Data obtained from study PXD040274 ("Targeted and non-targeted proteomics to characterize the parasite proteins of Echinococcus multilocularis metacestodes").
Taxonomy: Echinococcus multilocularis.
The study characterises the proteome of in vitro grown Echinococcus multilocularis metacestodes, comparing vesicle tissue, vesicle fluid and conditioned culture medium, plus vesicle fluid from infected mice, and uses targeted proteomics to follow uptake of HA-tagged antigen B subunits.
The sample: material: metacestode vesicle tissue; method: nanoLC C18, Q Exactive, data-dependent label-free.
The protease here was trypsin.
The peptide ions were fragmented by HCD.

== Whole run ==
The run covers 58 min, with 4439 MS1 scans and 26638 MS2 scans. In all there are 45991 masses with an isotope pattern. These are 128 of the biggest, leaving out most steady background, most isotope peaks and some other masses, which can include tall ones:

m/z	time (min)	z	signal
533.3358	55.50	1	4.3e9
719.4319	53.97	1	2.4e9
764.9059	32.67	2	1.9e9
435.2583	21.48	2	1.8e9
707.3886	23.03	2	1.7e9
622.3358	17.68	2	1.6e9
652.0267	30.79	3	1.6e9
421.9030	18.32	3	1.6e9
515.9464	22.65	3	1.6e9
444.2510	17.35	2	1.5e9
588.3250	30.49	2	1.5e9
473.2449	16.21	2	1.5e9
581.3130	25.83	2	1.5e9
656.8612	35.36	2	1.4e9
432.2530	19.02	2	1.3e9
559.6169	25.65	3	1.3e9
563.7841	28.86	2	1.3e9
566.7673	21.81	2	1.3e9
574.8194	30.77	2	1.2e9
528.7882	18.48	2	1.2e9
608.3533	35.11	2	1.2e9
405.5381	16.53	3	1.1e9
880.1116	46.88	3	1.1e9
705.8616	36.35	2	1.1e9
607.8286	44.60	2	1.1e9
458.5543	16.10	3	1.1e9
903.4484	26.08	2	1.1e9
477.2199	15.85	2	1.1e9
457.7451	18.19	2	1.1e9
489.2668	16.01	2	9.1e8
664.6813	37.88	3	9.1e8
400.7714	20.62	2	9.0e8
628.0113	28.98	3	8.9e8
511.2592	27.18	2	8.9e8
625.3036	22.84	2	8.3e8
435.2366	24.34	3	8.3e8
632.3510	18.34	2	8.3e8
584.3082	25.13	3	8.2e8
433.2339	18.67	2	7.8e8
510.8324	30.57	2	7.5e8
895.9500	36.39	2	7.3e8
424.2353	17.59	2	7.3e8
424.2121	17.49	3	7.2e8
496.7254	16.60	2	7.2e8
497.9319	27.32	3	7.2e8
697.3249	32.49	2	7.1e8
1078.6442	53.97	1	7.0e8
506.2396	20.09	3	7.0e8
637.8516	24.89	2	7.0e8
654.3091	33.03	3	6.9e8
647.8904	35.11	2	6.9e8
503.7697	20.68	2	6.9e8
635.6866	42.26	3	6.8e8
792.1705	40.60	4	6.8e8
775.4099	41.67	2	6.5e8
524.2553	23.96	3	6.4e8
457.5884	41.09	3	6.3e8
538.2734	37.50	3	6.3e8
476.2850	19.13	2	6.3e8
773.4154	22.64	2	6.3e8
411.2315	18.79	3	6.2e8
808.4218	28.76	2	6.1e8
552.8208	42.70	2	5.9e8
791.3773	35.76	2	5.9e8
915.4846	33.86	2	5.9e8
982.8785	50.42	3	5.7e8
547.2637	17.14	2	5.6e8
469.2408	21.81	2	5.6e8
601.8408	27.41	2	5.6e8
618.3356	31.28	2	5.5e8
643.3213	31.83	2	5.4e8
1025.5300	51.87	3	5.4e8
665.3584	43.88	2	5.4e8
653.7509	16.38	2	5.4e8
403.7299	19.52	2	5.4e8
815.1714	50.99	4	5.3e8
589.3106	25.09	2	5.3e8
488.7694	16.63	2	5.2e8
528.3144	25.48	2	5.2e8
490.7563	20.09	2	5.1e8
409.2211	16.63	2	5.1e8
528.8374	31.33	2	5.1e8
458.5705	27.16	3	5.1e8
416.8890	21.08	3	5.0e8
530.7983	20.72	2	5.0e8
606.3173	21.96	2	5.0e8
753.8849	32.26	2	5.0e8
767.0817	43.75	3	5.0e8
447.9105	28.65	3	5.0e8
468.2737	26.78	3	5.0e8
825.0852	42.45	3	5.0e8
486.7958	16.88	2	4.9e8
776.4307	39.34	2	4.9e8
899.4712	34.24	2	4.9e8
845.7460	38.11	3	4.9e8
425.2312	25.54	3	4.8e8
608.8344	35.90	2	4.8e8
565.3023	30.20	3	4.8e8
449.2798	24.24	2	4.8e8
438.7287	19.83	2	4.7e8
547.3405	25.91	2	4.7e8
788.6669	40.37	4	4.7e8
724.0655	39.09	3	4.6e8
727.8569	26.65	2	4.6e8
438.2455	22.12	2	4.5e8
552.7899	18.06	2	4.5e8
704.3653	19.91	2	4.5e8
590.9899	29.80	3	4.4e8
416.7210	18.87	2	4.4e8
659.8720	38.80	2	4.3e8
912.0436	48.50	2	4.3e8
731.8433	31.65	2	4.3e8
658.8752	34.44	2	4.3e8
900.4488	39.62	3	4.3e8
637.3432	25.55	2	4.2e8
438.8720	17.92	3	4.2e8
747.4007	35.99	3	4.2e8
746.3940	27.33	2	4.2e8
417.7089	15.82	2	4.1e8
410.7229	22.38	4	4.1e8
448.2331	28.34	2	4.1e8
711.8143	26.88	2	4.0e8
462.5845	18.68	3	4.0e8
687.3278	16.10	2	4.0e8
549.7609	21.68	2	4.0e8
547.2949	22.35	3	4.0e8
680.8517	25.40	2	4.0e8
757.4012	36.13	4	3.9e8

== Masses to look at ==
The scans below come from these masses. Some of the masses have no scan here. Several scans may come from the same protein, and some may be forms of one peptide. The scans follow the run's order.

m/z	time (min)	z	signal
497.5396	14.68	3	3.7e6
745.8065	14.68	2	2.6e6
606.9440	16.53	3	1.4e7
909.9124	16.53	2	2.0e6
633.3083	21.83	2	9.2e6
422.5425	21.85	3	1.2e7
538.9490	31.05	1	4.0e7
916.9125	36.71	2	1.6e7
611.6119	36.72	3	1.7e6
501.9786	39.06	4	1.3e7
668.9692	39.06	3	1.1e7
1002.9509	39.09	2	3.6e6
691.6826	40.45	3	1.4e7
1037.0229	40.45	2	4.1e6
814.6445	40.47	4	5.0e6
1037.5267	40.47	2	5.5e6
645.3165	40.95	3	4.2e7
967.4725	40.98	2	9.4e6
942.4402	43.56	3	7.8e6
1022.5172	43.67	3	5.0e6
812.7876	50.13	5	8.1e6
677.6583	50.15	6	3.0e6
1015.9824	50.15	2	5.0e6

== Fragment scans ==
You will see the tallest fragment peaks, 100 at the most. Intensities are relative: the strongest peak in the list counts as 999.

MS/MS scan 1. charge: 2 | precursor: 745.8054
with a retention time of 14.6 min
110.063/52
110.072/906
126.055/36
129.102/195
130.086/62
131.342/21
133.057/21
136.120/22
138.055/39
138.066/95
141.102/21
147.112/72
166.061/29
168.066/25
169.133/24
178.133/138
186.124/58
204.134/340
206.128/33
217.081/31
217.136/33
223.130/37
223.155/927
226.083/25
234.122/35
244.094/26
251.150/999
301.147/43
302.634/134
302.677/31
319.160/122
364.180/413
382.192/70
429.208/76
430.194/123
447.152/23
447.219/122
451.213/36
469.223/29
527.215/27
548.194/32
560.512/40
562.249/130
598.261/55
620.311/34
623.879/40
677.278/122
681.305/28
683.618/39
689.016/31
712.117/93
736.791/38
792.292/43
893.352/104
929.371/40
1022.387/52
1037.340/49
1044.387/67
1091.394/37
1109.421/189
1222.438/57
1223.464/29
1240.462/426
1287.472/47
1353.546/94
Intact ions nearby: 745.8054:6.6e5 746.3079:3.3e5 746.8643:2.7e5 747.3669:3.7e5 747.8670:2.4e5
Assignment: HLMSETDDDQDGK
Conf.: 99%
From: Reticulocalbin-3 (EmuJ_000245300, A0A087W263)
Peak assignments: 110.072 immonium H | 129.102 y1-H2O | 130.086 y1-NH3 | 147.112 y1 | 186.124 y2-H2O | 204.134 y2 | 217.081 int(SE) | 223.155 a2 | 244.094 int(DQ) | 251.150 b2 | 301.147 y3-H2O | 319.160 y3 | 364.180 b3-H2O | 382.192 b3 | 429.208 y4-H2O | 430.194 y4-NH3 | 447.219 y4 | 451.213 b4-H2O | 469.223 b4 | 562.249 y5 | 598.261 b5 | 677.278 y6 | 681.305 b6-H2O | 736.791 precursor-H2O 2+ | 792.292 y7 | 893.352 y8 | 929.371 b8 | 1022.387 y9 | 1044.387 b9 | 1091.394 y10-H2O | 1109.421 y10 | 1222.438 y11-H2O | 1240.462 y11 | 1287.472 b11 | 1353.546 y12

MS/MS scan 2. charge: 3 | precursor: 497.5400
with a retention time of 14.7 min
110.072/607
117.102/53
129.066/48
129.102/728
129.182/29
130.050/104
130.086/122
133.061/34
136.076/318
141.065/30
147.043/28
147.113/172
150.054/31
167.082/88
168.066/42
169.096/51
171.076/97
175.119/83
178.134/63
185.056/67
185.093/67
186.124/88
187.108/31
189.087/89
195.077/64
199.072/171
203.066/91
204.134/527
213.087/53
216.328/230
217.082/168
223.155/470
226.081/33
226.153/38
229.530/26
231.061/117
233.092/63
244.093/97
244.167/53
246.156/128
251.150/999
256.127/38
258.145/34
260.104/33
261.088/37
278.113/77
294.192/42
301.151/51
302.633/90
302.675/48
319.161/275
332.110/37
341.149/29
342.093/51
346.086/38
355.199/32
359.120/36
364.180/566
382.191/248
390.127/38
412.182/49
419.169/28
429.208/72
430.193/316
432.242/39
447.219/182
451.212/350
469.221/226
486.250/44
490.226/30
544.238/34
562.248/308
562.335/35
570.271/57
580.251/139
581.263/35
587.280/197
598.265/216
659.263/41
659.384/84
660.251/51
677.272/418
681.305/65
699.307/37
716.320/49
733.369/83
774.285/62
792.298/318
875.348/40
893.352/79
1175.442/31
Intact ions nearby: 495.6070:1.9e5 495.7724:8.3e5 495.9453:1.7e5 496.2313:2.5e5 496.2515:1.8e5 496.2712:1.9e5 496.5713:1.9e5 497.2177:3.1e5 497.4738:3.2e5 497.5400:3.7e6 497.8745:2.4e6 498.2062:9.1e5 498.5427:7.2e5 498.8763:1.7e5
The same neutral mass as scan 1, at another charge and at about the same time. Recurring here: that scan's y1, y2, y3, y4, y5, y6, y7 and y8.
Assignment: HLMSETDDDQDGK
Conf.: 99%
From: Reticulocalbin-3 (EmuJ_000245300, A0A087W263)
Peak assignments: 110.072 immonium H | 129.102 y1-H2O | 130.086 y1-NH3 | 147.113 y1 | 186.124 y2-H2O | 187.108 y2-NH3 | 189.087 int(SE-CO) | 199.072 int(SE-H2O) | 203.066 int(DD-CO) | 204.134 y2 | 217.082 int(SE) | 223.155 a2 | 231.061 int(DD) | 244.093 int(DQ) | 251.150 b2 | 301.151 y3-H2O | 319.161 y3 | 332.110 int(TDD) | 341.149 b6-H2O 2+ | 346.086 int(DDD) | 359.120 int(DDQ) | 364.180 b3-H2O | 382.191 b3 | 429.208 y4-H2O | 430.193 y4-NH3 | 447.219 y4 | 451.212 b4-H2O | 469.221 b4 | 544.238 y5-H2O | 562.248 y5 | 570.271 a5 | 580.251 b5-H2O | 598.265 b5 | 659.263 y6-H2O | 660.251 y6-NH3 | 677.272 y6 | 681.305 b6-H2O | 699.307 b6 | 774.285 y7-H2O | 792.298 y7 | 875.348 y8-H2O | 893.352 y8

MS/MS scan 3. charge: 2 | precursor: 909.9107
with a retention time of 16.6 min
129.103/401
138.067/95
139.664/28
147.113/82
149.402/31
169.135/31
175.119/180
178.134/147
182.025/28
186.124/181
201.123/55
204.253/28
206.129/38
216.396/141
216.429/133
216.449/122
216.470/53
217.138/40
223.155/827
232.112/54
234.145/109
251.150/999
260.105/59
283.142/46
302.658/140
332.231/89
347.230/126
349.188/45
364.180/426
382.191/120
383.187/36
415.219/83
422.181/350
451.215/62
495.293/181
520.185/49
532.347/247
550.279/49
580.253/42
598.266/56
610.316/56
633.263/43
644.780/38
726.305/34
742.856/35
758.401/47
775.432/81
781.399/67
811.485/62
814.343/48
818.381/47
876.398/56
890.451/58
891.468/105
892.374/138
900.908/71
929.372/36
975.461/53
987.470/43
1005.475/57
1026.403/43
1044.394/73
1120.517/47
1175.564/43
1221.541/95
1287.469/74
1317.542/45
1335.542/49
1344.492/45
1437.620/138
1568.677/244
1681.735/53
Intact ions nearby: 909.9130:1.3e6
Against scan 2, the neutral mass is about 328.21 Da heavier. Shared peaks include scan 2's b2, b3, b5 and y1. Moved by the same mass: scan 2's y2 to 532.347 (y5 here), y4 to 775.432 (y7 here), y5 to 890.451 (y8 here), y6 to 1005.475 (y9 here), y7 to 1120.517 (y10 here).
Assignment: HLMSETDDDQDGKLSK
Conf.: 99%
From: Reticulocalbin-3 (EmuJ_000245300, A0A087W263)
Peak assignments: 129.103 y1-H2O | 147.113 y1 | 186.124 int(GK) | 201.123 int(LS) | 223.155 a2 | 234.145 y2 | 251.150 b2 | 347.230 y3 | 364.180 b3-H2O | 382.191 b3 | 451.215 b4-H2O | 532.347 y5 | 580.253 b5-H2O | 598.266 b5 | 758.401 y7-NH3 | 775.432 y7 | 814.343 b7 | 890.451 y8 | 900.908 precursor-H2O 2+ | 929.372 b8 | 987.470 y9-H2O | 1005.475 y9 | 1026.403 b9-H2O | 1044.394 b9 | 1120.517 y10 | 1221.541 y11 | 1287.469 b11 | 1344.492 b12 | 1437.620 y13 | 1568.677 y14 | 1681.735 y15

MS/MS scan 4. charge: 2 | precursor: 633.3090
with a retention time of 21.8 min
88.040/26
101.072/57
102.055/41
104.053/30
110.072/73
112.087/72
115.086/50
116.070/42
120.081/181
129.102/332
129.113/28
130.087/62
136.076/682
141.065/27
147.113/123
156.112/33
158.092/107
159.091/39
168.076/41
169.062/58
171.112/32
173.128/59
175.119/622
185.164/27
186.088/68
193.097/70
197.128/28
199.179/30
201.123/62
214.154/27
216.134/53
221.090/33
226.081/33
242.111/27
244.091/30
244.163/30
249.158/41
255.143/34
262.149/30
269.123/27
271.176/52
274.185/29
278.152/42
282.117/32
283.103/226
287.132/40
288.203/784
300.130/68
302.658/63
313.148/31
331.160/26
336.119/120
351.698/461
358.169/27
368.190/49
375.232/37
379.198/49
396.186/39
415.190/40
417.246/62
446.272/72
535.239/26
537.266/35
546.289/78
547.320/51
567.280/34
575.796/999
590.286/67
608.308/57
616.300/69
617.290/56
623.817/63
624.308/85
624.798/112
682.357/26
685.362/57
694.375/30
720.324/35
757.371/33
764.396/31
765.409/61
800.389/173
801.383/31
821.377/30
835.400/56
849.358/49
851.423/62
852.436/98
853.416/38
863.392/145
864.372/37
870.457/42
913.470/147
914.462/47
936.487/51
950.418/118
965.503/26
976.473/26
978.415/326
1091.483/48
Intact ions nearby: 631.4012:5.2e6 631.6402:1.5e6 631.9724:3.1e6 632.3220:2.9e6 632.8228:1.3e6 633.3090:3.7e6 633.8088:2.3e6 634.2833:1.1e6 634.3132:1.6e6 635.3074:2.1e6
Assignment: DGYLDREEIR
Conf.: 99%
From: Reticulocalbin-3 (EmuJ_000245300, A0A087W263)
Peak assignments: 88.040 a1 | 102.055 immonium E | 112.087 immonium R-NH3 | 129.113 immonium R | 136.076 immonium Y | 158.092 y1-NH3 | 175.119 y1 | 193.097 int(GY-CO) | 221.090 int(GY) | 271.176 y2-NH3 | 288.203 y2 | 336.119 b3 | 351.698 y5 2+ | 417.246 y3 | 546.289 y4 | 567.280 y9-NH3 2+ | 575.796 y9 2+ | 624.308 precursor-H2O 2+ | 624.798 precursor-NH3 2+ | 685.362 y5-NH3 | 720.324 b6 | 800.389 y6-NH3 | 913.470 y7-NH3 | 950.418 a8 | 978.415 b8

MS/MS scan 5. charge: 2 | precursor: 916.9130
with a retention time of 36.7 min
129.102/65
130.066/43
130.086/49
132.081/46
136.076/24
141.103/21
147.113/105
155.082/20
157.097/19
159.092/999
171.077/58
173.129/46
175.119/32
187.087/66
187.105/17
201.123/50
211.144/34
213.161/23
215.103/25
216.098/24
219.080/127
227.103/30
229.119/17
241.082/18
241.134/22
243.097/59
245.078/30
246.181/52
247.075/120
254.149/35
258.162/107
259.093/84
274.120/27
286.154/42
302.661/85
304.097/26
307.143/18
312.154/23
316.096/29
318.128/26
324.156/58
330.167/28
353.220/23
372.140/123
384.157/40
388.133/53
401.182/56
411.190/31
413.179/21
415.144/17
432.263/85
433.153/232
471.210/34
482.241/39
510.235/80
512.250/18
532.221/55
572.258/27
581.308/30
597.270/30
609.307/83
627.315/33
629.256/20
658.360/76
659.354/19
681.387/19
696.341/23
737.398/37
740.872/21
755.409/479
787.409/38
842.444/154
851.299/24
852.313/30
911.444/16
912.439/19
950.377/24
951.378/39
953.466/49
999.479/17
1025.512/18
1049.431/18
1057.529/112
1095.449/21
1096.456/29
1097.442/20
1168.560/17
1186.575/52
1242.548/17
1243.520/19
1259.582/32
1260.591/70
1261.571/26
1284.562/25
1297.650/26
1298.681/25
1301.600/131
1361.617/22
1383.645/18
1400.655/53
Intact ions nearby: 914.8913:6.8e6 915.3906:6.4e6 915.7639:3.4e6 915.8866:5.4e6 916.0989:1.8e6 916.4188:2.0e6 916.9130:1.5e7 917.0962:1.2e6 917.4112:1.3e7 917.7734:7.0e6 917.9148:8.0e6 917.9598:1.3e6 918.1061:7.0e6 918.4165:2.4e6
Assignment: DMWVDESQSPPEWVK
Conf.: 99%
From: Reticulocalbin-3 (EmuJ_000245300, A0A087W263)
Peak assignments: 129.102 y1-H2O | 130.086 y1-NH3 | 147.113 y1 | 159.092 immonium W | 215.103 int(VD) | 216.098 int(SQ) | 219.080 a2 | 227.103 int(PE) | 245.078 int(DE) | 246.181 y2 | 247.075 b2 | 258.162 int(WV-CO) | 286.154 int(WV) | 318.128 int(MW) | 324.156 int(PPE) | 401.182 int(WVD) | 411.190 int(SPPE) | 413.179 int(PEW) | 415.144 b3-H2O | 432.263 y3 | 433.153 b3 | 510.235 int(PPEW) | 512.250 int(PEWV) | 532.221 b4 | 609.307 int(PPEWV) | 658.360 y5 | 737.398 y6-H2O | 755.409 y6 | 842.444 y7 | 953.466 y8-NH3 | 1057.529 y9 | 1168.560 y10-H2O | 1186.575 y10 | 1284.562 y11-NH3 | 1301.600 y11 | 1383.645 y12-NH3 | 1400.655 y12

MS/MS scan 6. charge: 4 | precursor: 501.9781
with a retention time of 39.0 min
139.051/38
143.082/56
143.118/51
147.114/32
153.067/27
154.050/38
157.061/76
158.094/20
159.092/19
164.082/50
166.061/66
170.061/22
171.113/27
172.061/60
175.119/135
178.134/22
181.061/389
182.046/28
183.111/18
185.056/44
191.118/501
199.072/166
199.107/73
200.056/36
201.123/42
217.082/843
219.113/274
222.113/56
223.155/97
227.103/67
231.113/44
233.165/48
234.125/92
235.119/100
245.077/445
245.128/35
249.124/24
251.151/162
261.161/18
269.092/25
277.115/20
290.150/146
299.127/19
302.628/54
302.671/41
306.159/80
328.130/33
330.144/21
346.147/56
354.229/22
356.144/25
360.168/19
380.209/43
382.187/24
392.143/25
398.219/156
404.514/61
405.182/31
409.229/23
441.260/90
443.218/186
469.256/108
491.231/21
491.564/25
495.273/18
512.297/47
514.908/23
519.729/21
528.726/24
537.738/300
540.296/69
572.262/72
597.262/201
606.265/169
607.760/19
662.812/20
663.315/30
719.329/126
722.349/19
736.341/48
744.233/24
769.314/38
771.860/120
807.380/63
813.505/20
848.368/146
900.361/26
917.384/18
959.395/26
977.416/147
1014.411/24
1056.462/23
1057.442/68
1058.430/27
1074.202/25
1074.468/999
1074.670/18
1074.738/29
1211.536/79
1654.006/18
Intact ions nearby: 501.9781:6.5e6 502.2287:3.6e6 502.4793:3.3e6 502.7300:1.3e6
Assignment: DEFAAFLHPEEFEHMR
Conf.: 99%
From: Reticulocalbin-3 (EmuJ_000245300, A0A087W263)
Peak assignments: 143.082 int(AA) | 158.094 y1-NH3 | 175.119 y1 | 191.118 int(FA-CO) | 199.107 int(PE-CO) | 217.082 a2 | 219.113 int(FA) | 222.113 y3 2+ | 223.155 int(LH-CO) | 227.103 int(PE) | 233.165 int(FL-CO) | 235.119 int(HP) | 245.077 b2 | 251.151 int(LH) | 261.161 int(FL) | 290.150 int(FAA) | 306.159 y2 | 356.144 int(PEE) | 360.168 y5 2+ | 392.143 b3 | 398.219 int(FLH) | 404.514 y9 3+ | 443.218 y3 | 469.256 int(AFLH) | 491.231 y11 3+ | 491.564 y11 3+ isotope | 495.273 int(FLHP) | 514.908 y12 3+ | 528.726 y8-H2O 2+ | 537.738 y8 2+ | 572.262 y4 | 597.262 y9-H2O 2+ | 606.265 y9 2+ | 662.812 y10 2+ | 663.315 y10 2+ isotope | 719.329 y5 | 736.341 y11 2+ | 769.314 int(PEEFEH) | 771.860 y12 2+ | 807.380 y13 2+ | 848.368 y6 | 959.395 y7-H2O | 977.416 y7 | 1056.462 y8-H2O | 1057.442 y8-NH3 | 1074.468 y8 | 1211.536 y9

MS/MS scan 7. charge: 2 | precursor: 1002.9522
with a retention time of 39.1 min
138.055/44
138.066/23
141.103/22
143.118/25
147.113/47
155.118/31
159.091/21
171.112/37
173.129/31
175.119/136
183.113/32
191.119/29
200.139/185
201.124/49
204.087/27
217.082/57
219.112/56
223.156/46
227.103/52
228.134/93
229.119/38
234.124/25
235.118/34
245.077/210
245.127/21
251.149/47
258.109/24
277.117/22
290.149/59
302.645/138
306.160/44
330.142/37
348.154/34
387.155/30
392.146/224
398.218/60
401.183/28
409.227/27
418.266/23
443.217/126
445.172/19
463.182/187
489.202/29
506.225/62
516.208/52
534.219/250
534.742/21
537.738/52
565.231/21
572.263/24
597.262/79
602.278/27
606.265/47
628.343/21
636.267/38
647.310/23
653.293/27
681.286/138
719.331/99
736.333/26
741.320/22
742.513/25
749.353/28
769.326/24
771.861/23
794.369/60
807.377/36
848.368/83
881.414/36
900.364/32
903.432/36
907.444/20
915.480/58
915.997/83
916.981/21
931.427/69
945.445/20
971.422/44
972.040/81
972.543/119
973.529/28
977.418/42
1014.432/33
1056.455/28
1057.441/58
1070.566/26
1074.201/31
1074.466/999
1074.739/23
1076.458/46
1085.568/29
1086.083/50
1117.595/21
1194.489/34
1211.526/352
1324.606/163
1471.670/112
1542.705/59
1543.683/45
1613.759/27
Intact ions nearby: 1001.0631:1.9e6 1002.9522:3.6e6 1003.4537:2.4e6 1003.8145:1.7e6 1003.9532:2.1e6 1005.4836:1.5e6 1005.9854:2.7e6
Same neutral mass as scan 6, at another charge and at about the same time. Recurring here: scan 6's y7, y8, y8 2+, y9, y9 2+, y11 2+, y12 2+ and y13 2+.
Assignment: DEFAAFLHPEEFEHMR
Conf.: 99%
From: Reticulocalbin-3 (EmuJ_000245300, A0A087W263)
Peak assignments: 175.119 y1 | 191.119 int(FA-CO) | 217.082 a2 | 219.112 int(FA) | 223.156 int(LH-CO) | 227.103 int(PE) | 235.118 int(HP) | 245.077 b2 | 251.149 int(LH) | 277.117 int(EF) | 290.149 int(FAA) | 306.160 y2 | 330.142 int(EFA-H2O) | 348.154 int(EFA) | 392.146 b3 | 398.218 int(FLH) | 443.217 y3 | 445.172 b4-H2O | 463.182 b4 | 506.225 a5 | 516.208 b5-H2O | 534.219 b5 | 537.738 y8 2+ | 572.263 y4 | 597.262 y9-H2O 2+ | 606.265 y9 2+ | 653.293 a6 | 681.286 b6 | 719.331 y5 | 736.333 y11 2+ | 771.861 y12 2+ | 794.369 b7 | 807.377 y13 2+ | 848.368 y6 | 903.432 a8 | 931.427 b8 | 945.445 y15 2+ | 977.418 y7 | 1056.455 y8-H2O | 1057.441 y8-NH3 | 1074.466 y8 | 1194.489 y9-NH3 | 1211.526 y9 | 1324.606 y10 | 1471.670 y11 | 1542.705 y12 | 1613.759 y13

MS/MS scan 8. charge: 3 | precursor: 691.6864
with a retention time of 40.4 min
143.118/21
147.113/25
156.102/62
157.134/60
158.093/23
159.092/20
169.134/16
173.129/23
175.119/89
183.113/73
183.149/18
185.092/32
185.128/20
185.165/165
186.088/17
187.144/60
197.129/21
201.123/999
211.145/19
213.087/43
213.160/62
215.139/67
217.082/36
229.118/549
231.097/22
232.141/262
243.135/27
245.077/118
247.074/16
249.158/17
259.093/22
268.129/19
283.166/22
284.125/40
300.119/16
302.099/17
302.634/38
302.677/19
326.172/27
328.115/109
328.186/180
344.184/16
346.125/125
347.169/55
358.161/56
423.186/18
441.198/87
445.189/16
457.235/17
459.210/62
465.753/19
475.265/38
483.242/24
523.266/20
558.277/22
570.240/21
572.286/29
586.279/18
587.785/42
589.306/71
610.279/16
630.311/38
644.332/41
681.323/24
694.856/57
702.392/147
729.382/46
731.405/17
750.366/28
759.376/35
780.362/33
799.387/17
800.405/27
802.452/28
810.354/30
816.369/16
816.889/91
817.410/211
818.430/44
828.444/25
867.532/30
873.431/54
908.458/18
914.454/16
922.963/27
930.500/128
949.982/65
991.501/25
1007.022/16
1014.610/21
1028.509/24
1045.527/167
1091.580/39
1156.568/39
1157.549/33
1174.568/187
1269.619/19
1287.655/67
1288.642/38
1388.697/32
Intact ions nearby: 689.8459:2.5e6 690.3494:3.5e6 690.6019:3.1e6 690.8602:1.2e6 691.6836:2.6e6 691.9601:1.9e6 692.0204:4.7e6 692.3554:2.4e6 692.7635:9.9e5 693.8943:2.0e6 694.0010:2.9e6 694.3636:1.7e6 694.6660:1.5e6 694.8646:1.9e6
Assignment: DIVIDETLEDLDLNKDGR
Conf.: 99%
From: Reticulocalbin-3 (EmuJ_000245300, A0A087W263)
Peak assignments: 158.093 y1-NH3 | 175.119 y1 | 185.165 int(IV-CO) | 187.144 int(TL-CO) | 197.129 int(TL-H2O) | 201.123 a2 | 213.087 int(ET-H2O) | 213.160 int(IV) | 215.139 int(TL) | 217.082 int(DE-CO) | 229.118 b2 | 231.097 int(ET) | 232.141 y2 | 243.135 int(LE) | 245.077 int(DE) | 326.172 int(ETL-H2O) | 328.115 int(DET-H2O) | 328.186 b3 | 344.184 int(ETL) | 346.125 int(DET) | 347.169 y3 | 358.161 int(IDE) | 459.210 int(IDET) | 465.753 y8 2+ | 475.265 y4 | 523.266 y9 2+ | 587.785 y10 2+ | 589.306 y5 | 644.332 y11 2+ | 694.856 y12 2+ | 702.392 y6 | 750.366 y13-H2O 2+ | 759.376 y13 2+ | 816.889 y14 2+ | 817.410 y7 | 873.431 y15 2+ | 914.454 y16-NH3 2+ | 922.963 y16 2+ | 930.500 y8 | 1028.509 b9 | 1045.527 y9 | 1156.568 y10-H2O | 1157.549 y10-NH3 | 1174.568 y10 | 1287.655 y11 | 1388.697 y12

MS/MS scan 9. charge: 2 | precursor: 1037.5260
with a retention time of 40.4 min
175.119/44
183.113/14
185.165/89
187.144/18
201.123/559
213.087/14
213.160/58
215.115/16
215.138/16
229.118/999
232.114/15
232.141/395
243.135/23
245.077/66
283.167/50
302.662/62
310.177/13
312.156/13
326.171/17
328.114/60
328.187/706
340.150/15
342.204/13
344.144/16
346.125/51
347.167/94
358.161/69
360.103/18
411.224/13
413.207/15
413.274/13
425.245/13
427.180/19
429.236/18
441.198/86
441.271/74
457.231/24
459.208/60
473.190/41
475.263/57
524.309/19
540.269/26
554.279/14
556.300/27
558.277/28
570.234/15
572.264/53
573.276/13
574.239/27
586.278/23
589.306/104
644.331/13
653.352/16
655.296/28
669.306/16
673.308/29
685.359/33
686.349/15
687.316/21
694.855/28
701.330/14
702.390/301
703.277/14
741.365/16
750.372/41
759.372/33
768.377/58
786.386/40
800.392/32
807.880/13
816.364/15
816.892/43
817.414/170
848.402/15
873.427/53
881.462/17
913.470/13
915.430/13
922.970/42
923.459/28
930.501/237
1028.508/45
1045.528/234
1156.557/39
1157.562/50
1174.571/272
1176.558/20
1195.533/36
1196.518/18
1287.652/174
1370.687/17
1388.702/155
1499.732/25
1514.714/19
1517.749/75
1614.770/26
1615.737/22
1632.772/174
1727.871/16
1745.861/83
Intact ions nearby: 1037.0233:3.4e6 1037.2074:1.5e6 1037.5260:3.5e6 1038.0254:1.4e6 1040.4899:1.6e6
Assignment: DIVIDETLEDLDLNKDGR selected as M+1
Conf.: 99%
From: Reticulocalbin-3 (EmuJ_000245300, A0A087W263)
Peak assignments: 175.119 y1 | 185.165 int(IV-CO) | 187.144 int(TL-CO) | 201.123 a2 | 213.160 int(IV) | 215.115 y2-NH3 | 215.138 int(TL) | 229.118 b2 | 232.141 y2 | 243.135 int(LE) | 245.077 int(DE) | 310.177 b3-H2O | 328.114 int(DET-H2O) | 328.187 b3 | 340.150 int(IDE-H2O) | 342.204 int(LDL) | 344.144 int(DLD) | 346.125 int(DET) | 347.167 y3 | 358.161 int(IDE) | 413.274 a4 | 441.271 b4 | 457.231 int(VIDE) | 459.208 int(IDET) | 473.190 int(EDLD) | 475.263 y4 | 556.300 b5 | 589.306 y5 | 644.331 y11 2+ | 685.359 y6-NH3 | 694.855 y12 2+ | 702.390 y6 | 750.372 y13-H2O 2+ | 759.372 y13 2+ | 768.377 b7-H2O | 786.386 b7 | 800.392 y7-NH3 | 807.880 y14-H2O 2+ | 816.892 y14 2+ | 817.414 y7 | 873.427 y15 2+ | 881.462 b8-H2O | 913.470 y8-NH3 | 922.970 y16 2+ | 930.501 y8 | 1028.508 b9 | 1045.528 y9 | 1156.557 y10-H2O | 1157.562 y10-H2O isotope | 1174.571 y10 | 1287.652 y11 | 1370.687 y12-H2O | 1388.702 y12 | 1499.732 y13-H2O | 1517.749 y13 | 1614.770 y14-H2O | 1615.737 y14-NH3 | 1632.772 y14 | 1745.861 y15

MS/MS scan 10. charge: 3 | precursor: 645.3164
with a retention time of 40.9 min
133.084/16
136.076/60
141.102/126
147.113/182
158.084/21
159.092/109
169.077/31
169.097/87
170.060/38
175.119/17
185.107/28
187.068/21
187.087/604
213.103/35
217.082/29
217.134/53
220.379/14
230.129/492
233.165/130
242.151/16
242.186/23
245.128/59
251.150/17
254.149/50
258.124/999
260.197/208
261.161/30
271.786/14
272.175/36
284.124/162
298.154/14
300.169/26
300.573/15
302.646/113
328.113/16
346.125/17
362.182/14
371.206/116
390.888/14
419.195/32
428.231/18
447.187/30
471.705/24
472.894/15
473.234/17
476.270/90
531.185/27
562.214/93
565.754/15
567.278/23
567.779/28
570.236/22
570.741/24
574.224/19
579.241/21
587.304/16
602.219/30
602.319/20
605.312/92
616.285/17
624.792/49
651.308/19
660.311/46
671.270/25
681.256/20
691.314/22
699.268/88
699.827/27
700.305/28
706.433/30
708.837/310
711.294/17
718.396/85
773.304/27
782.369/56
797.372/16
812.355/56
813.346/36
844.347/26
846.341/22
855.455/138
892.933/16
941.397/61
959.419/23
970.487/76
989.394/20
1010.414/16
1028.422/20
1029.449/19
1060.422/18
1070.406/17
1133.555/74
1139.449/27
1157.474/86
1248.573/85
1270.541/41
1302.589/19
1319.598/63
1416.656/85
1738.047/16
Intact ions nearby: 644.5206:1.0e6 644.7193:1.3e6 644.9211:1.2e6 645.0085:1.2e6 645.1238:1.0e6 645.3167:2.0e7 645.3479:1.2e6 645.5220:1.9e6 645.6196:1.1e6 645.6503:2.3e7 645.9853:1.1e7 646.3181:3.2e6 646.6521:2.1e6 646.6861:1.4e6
Assignment: AWLFPADYDHIESELK
Conf.: 99%
From: Reticulocalbin-3 (EmuJ_000245300, A0A087W263)
Peak assignments: 136.076 immonium Y | 141.102 int(PA-CO) | 147.113 y1 | 159.092 immonium W | 169.097 int(PA) | 217.082 int(ES) | 217.134 int(FP-CO) | 230.129 a2 | 233.165 int(LF-CO) | 242.186 y2-H2O | 245.128 int(FP) | 251.150 int(HI) | 258.124 b2 | 260.197 y2 | 261.161 int(LF) | 272.175 int(WL-CO) | 284.124 int(PAD) | 300.169 int(WL) | 328.113 int(ESE-H2O) | 346.125 int(ESE) | 371.206 b3 | 428.231 y7 2+ | 447.187 int(PADY) | 476.270 y4 | 531.185 int(DYDH) | 562.214 int(PADYD) | 567.278 y9 2+ | 567.779 y9 2+ isotope | 587.304 y5-H2O | 605.312 y5 | 624.792 y10 2+ | 651.308 y11-H2O 2+ | 660.311 y11 2+ | 699.268 int(PADYDH) | 699.827 y12-H2O 2+ | 708.837 y12 2+ | 718.396 y6 | 782.369 y13 2+ | 855.455 y7 | 970.487 y8 | 1133.555 y9 | 1248.573 y10 | 1302.589 y11-NH3 | 1319.598 y11 | 1416.656 y12

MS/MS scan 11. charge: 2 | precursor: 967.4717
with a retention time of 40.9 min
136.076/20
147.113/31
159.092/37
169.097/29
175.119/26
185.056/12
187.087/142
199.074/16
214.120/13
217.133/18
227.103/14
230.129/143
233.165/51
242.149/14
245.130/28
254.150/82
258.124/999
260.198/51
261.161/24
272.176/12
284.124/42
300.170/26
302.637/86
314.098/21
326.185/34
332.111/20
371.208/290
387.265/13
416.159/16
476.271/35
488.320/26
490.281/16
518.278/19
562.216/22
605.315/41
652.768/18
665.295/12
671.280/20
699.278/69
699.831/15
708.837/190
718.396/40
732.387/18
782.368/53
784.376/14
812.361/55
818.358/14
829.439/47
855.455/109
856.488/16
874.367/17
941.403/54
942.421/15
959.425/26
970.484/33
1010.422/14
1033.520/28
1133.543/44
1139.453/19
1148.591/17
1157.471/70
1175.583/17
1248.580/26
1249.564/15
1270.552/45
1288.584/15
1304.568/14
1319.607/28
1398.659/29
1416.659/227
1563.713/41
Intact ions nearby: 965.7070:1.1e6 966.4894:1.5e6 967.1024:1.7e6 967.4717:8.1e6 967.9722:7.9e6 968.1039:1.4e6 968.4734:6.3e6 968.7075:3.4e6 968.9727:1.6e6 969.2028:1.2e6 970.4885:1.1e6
Same neutral mass as scan 10, at another charge and at about the same time. Recurring here: that scan's y7, y8, y9, y10, y11, y12, y12 2+ and y13 2+.
Assignment: AWLFPADYDHIESELK
Conf.: 99%
From: Reticulocalbin-3 (EmuJ_000245300, A0A087W263)
Peak assignments: 136.076 immonium Y | 147.113 y1 | 159.092 immonium W | 169.097 int(PA) | 217.133 int(FP-CO) | 230.129 a2 | 233.165 int(LF-CO) | 245.130 int(FP) | 258.124 b2 | 260.198 y2 | 261.161 int(LF) | 272.176 int(WL-CO) | 284.124 int(PAD) | 300.170 int(WL) | 371.208 b3 | 416.159 int(YDH) | 476.271 y4 | 490.281 a4 | 518.278 b4 | 562.216 int(PADYD) | 605.315 y5 | 699.278 int(PADYDH) | 699.831 y12-H2O 2+ | 708.837 y12 2+ | 718.396 y6 | 782.368 y13 2+ | 855.455 y7 | 970.484 y8 | 1133.543 y9 | 1248.580 y10 | 1319.607 y11 | 1398.659 y12-H2O | 1416.659 y12 | 1563.713 y13

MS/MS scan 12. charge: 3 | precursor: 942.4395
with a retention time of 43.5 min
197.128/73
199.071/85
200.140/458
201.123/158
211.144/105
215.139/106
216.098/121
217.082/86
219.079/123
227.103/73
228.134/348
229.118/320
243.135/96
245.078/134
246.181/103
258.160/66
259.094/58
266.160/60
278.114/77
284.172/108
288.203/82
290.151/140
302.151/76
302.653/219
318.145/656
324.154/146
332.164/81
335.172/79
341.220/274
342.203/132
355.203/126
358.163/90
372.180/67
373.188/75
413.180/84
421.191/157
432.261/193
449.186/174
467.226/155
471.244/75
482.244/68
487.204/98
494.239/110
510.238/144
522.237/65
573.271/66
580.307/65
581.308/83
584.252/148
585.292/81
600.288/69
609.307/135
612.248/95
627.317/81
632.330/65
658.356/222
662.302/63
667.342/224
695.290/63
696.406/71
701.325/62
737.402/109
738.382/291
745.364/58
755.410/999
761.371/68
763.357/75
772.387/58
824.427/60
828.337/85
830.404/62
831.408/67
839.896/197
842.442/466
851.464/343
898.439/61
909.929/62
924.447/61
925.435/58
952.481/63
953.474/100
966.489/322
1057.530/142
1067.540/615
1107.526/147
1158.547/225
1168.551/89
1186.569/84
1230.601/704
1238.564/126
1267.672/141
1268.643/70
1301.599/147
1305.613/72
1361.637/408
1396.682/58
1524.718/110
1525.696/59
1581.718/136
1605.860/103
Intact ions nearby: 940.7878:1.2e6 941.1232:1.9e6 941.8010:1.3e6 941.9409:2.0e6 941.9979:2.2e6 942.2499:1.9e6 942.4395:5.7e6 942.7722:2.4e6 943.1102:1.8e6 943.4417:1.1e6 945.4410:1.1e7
Assignment: IDLEEYTKDMWVDESQSPPEWVK selected as M+1
Conf.: 99%
From: Reticulocalbin-3 (EmuJ_000245300, A0A087W263)
Peak assignments: 201.123 a2 | 229.118 b2 | 246.181 y2 | 324.154 int(PPE) | 342.203 b3 | 358.163 int(DLE) | 413.180 int(PEW) | 432.261 y3 | 471.244 b4 | 487.204 int(DLEE) | 510.238 int(PPEW) | 600.288 b5 | 609.307 int(PPEWV) | 658.356 y5 | 737.402 y6-H2O | 738.382 y6-NH3 | 755.410 y6 | 763.357 b6 | 824.427 y7-H2O | 842.442 y7 | 952.481 y8-H2O | 953.474 y8-NH3 | 1057.530 y9 | 1107.526 b9 | 1168.551 y10-H2O | 1186.569 y10 | 1238.564 b10 | 1301.599 y11

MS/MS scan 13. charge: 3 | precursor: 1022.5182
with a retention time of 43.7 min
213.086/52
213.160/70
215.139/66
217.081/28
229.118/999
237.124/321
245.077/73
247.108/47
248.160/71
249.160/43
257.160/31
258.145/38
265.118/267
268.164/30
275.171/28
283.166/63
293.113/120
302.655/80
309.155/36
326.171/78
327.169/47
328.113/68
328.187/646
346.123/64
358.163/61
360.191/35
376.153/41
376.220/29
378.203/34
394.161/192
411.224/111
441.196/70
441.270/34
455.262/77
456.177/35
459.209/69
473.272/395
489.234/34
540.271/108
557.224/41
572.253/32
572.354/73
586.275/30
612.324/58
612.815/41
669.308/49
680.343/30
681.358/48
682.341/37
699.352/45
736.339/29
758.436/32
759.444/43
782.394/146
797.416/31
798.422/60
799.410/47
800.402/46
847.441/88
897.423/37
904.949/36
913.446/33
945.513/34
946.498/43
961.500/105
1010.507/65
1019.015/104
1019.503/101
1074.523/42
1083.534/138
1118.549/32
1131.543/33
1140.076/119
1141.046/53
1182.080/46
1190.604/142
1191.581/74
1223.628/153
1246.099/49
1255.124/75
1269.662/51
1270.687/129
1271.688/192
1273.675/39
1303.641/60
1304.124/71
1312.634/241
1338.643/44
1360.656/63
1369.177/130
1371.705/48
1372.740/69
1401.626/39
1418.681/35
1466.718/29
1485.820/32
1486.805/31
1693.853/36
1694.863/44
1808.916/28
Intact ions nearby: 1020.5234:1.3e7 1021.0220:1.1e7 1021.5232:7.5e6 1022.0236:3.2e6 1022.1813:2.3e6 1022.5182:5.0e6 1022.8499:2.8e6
Assignment: DIVIDETLEDLDLNKDGRIDLEEYTK selected as M+1
Conf.: 99%
From: Reticulocalbin-3 (EmuJ_000245300, A0A087W263)
Peak assignments: 213.160 int(IV) | 215.139 int(TL) | 217.081 int(DE-CO) | 229.118 b2 | 237.124 int(YT-CO) | 245.077 int(DE) | 247.108 int(YT-H2O) | 248.160 y2 | 265.118 int(YT) | 293.113 int(EY) | 328.113 int(DET-H2O) | 328.187 b3 | 346.123 int(DET) | 358.163 int(IDE) | 376.153 int(EYT-H2O) | 394.161 int(EYT) | 411.224 y3 | 441.270 b4 | 459.209 int(IDET) | 540.271 y4 | 612.324 y10 2+ | 669.308 y5 | 782.394 y6 | 847.441 y14 2+ | 897.423 y7 | 904.949 y15 2+ | 961.500 y16 2+ | 1010.507 y8 | 1019.015 y17 2+ | 1019.503 b18-NH3 2+ | 1074.523 y18-H2O 2+ | 1083.534 y18 2+ | 1140.076 y19 2+ | 1182.080 y20-NH3 2+ | 1190.604 y20 2+ | 1223.628 y10 | 1246.099 y21-H2O 2+ | 1255.124 y21 2+ | 1303.641 y22-H2O 2+ | 1304.124 y22-NH3 2+ | 1312.634 y22 2+ | 1338.643 y11 | 1360.656 y23-NH3 2+ | 1369.177 y23 2+ | 1466.718 b13-H2O | 1693.853 y14 | 1694.863 y14 isotope | 1808.916 y15

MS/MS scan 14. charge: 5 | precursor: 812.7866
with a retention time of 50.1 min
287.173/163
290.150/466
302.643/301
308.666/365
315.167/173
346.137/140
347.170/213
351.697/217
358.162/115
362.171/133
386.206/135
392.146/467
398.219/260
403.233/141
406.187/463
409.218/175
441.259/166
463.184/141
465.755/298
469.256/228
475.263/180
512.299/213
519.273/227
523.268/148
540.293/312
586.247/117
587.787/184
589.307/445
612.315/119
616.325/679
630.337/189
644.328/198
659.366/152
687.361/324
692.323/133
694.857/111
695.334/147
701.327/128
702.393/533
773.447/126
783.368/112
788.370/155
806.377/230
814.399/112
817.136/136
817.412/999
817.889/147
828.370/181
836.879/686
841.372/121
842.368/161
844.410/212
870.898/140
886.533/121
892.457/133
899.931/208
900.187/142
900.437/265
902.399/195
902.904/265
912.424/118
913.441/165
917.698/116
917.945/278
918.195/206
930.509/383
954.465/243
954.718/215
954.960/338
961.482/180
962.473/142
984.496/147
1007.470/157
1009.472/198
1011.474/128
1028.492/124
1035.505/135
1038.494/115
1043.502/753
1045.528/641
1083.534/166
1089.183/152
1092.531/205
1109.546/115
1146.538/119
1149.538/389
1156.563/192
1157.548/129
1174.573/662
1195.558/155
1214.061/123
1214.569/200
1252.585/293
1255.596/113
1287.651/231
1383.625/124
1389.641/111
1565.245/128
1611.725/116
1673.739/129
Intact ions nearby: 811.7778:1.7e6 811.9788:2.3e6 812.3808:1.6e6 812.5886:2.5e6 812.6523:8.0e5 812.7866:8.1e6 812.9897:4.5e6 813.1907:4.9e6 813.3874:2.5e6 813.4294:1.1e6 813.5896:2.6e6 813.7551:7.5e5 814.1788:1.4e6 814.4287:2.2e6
Assignment: DEFAAFLHPEEFEHMRDIVIDETLEDLDLNKDGR selected as M+1
Conf.: 99%
From: Reticulocalbin-3 (EmuJ_000245300, A0A087W263)
Peak assignments: 290.150 int(FAA) | 347.170 y3 | 351.697 y6 2+ | 358.162 int(IDE) | 392.146 b3 | 398.219 int(FLH) | 403.233 int(AAFL) | 409.218 y7 2+ | 463.184 b4 | 465.755 y8 2+ | 469.256 int(AFLH) | 475.263 y4 | 523.268 y9 2+ | 587.787 y10 2+ | 589.307 y5 | 644.328 y11 2+ | 694.857 y12 2+ | 702.393 y6 | 817.412 y7 | 841.372 b14-H2O 2+ | 930.509 y8 | 1028.492 b9 | 1043.502 y26 3+ | 1045.528 y9 | 1089.183 y27 3+ | 1156.563 y10-H2O | 1157.548 b10 | 1174.573 y10 | 1195.558 b30 3+ | 1214.061 b20 2+ | 1214.569 b20 2+ isotope | 1287.651 y11

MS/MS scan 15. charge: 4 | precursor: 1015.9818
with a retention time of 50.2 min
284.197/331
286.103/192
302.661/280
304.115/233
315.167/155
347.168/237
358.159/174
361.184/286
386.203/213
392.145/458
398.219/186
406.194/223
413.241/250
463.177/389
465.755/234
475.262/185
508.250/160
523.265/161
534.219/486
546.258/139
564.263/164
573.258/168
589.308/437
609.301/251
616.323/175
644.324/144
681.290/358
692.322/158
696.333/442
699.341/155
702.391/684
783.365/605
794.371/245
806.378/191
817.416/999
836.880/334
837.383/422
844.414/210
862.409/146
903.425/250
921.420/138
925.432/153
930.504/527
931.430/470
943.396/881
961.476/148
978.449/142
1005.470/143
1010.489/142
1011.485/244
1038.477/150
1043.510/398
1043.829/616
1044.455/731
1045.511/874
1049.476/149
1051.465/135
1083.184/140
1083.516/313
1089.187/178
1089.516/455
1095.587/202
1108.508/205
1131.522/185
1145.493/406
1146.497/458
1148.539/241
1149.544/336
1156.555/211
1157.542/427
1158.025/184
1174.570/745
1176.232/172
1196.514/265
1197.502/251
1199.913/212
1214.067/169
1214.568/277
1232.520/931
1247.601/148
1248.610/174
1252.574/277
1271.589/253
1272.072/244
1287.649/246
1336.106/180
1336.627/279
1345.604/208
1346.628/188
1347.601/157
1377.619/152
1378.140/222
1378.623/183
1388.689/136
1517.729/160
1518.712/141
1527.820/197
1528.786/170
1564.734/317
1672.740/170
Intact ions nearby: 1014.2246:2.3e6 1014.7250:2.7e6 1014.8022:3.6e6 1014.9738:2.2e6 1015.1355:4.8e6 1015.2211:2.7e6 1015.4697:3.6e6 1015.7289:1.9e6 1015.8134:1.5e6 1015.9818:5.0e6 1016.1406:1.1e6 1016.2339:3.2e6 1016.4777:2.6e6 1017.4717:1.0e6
Assignment: DEFAAFLHPEEFEHMRDIVIDETLEDLDLNKDGR selected as M+2
Conf.: 99%
From: Reticulocalbin-3 (EmuJ_000245300, A0A087W263)
Peak assignments: 347.168 y3 | 358.159 int(IDE) | 392.145 b3 | 398.219 int(FLH) | 463.177 b4 | 465.755 y8 2+ | 475.262 y4 | 523.265 y9 2+ | 534.219 b5 | 589.308 y5 | 644.324 y11 2+ | 681.290 b6 | 702.391 y6 | 794.371 b7 | 817.416 y7 | 930.504 y8 | 931.430 b8 | 1005.470 b25 3+ | 1010.489 b9-H2O | 1011.485 b9-H2O isotope | 1043.510 y26 3+ | 1043.829 b26 3+ | 1045.511 y9 | 1051.465 b17 2+ | 1089.187 y27 3+ | 1089.516 y27 3+ isotope | 1148.539 b19-H2O 2+ | 1156.555 y10-H2O | 1157.542 b10 | 1174.570 y10 | 1214.067 b20 2+ | 1214.568 b20 2+ isotope | 1271.589 b21 2+ | 1287.649 y11 | 1336.106 b22 2+ | 1377.619 b23-H2O 2+ | 1378.140 b23-NH3 2+ | 1388.689 y12 | 1517.729 y13 | 1564.734 y26 2+

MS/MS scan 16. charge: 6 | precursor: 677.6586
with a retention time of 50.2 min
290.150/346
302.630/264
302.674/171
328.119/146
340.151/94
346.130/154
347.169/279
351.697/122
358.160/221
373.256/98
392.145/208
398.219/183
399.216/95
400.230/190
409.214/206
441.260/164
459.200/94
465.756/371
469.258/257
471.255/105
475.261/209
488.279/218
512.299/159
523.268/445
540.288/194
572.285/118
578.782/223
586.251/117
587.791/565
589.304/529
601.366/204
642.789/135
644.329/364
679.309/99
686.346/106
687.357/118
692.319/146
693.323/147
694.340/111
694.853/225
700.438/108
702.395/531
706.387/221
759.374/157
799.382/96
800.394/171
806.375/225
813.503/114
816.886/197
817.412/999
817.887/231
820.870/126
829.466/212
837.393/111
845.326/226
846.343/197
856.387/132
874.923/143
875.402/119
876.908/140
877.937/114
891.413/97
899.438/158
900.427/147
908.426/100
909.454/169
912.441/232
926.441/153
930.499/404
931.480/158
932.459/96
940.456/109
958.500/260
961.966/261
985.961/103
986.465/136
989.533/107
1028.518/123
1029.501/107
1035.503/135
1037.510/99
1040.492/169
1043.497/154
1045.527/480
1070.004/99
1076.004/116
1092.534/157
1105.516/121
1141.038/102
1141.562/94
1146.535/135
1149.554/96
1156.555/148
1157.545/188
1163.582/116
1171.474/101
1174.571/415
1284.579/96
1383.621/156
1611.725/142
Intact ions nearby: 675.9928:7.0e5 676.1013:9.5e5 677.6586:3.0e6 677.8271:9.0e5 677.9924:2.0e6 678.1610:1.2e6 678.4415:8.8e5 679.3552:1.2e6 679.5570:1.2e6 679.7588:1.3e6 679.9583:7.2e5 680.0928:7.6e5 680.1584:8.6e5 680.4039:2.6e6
Assignment: DEFAAFLHPEEFEHMRDIVIDETLEDLDLNKDGR selected as M+2
Conf.: 90%
From: Reticulocalbin-3 (EmuJ_000245300, A0A087W263)
Peak assignments: 290.150 int(FAA) | 340.151 int(IDE-H2O) | 347.169 y3 | 351.697 y6 2+ | 358.160 int(IDE) | 392.145 b3 | 398.219 int(FLH) | 409.214 y7 2+ | 465.756 y8 2+ | 469.258 int(AFLH) | 471.255 int(DLNK) | 475.261 y4 | 523.268 y9 2+ | 572.285 y5-NH3 | 578.782 y10-H2O 2+ | 587.791 y10 2+ | 589.304 y5 | 644.329 y11 2+ | 686.346 y12-NH3 2+ | 694.853 y12 2+ | 702.395 y6 | 759.374 y13 2+ | 800.394 y7-NH3 | 816.886 y14 2+ | 817.412 y7 | 930.499 y8 | 1043.497 y26 3+ | 1045.527 y9 | 1156.555 y10-H2O | 1174.571 y10

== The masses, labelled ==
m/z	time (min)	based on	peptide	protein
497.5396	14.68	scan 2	HLMSETDDDQDGK	Reticulocalbin-3 (A0A087W263)
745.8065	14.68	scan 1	HLMSETDDDQDGK	Reticulocalbin-3 (A0A087W263)
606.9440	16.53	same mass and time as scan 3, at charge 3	HLMSETDDDQDGKLSK	Reticulocalbin-3 (A0A087W263)
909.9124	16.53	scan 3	HLMSETDDDQDGKLSK	Reticulocalbin-3 (A0A087W263)
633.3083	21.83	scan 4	DGYLDREEIR	Reticulocalbin-3 (A0A087W263)
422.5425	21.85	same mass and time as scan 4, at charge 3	DGYLDREEIR	Reticulocalbin-3 (A0A087W263)
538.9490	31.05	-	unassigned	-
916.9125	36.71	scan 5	DMWVDESQSPPEWVK	Reticulocalbin-3 (A0A087W263)
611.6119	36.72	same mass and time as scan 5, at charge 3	DMWVDESQSPPEWVK	Reticulocalbin-3 (A0A087W263)
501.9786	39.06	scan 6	DEFAAFLHPEEFEHMR	Reticulocalbin-3 (A0A087W263)
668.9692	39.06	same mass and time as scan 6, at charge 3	DEFAAFLHPEEFEHMR	Reticulocalbin-3 (A0A087W263)
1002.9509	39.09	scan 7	DEFAAFLHPEEFEHMR	Reticulocalbin-3 (A0A087W263)
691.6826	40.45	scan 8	DIVIDETLEDLDLNKDGR	Reticulocalbin-3 (A0A087W263)
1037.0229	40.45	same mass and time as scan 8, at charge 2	DIVIDETLEDLDLNKDGR	Reticulocalbin-3 (A0A087W263)
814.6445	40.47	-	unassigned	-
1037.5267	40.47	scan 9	DIVIDETLEDLDLNKDGR selected as M+1	Reticulocalbin-3 (A0A087W263)
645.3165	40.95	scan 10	AWLFPADYDHIESELK	Reticulocalbin-3 (A0A087W263)
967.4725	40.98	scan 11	AWLFPADYDHIESELK	Reticulocalbin-3 (A0A087W263)
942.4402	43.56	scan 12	IDLEEYTKDMWVDESQSPPEWVK selected as M+1	Reticulocalbin-3 (A0A087W263)
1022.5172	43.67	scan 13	DIVIDETLEDLDLNKDGRIDLEEYTK selected as M+1	Reticulocalbin-3 (A0A087W263)
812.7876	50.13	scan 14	DEFAAFLHPEEFEHMRDIVIDETLEDLDLNKDGR selected as M+1	Reticulocalbin-3 (A0A087W263)
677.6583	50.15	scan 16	DEFAAFLHPEEFEHMRDIVIDETLEDLDLNKDGR selected as M+2	Reticulocalbin-3 (A0A087W263)
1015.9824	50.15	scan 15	DEFAAFLHPEEFEHMRDIVIDETLEDLDLNKDGR selected as M+2	Reticulocalbin-3 (A0A087W263)

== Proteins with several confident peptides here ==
- Scans 1, 2, 3, 4, 5, 6, 7, 8, 9, 10, 11, 12, 13, 14, 15 and 16: 10 peptides of Reticulocalbin-3 (EmuJ_000245300, A0A087W263). These scans cover residues 148-204 and 219-260 of its 288 residues.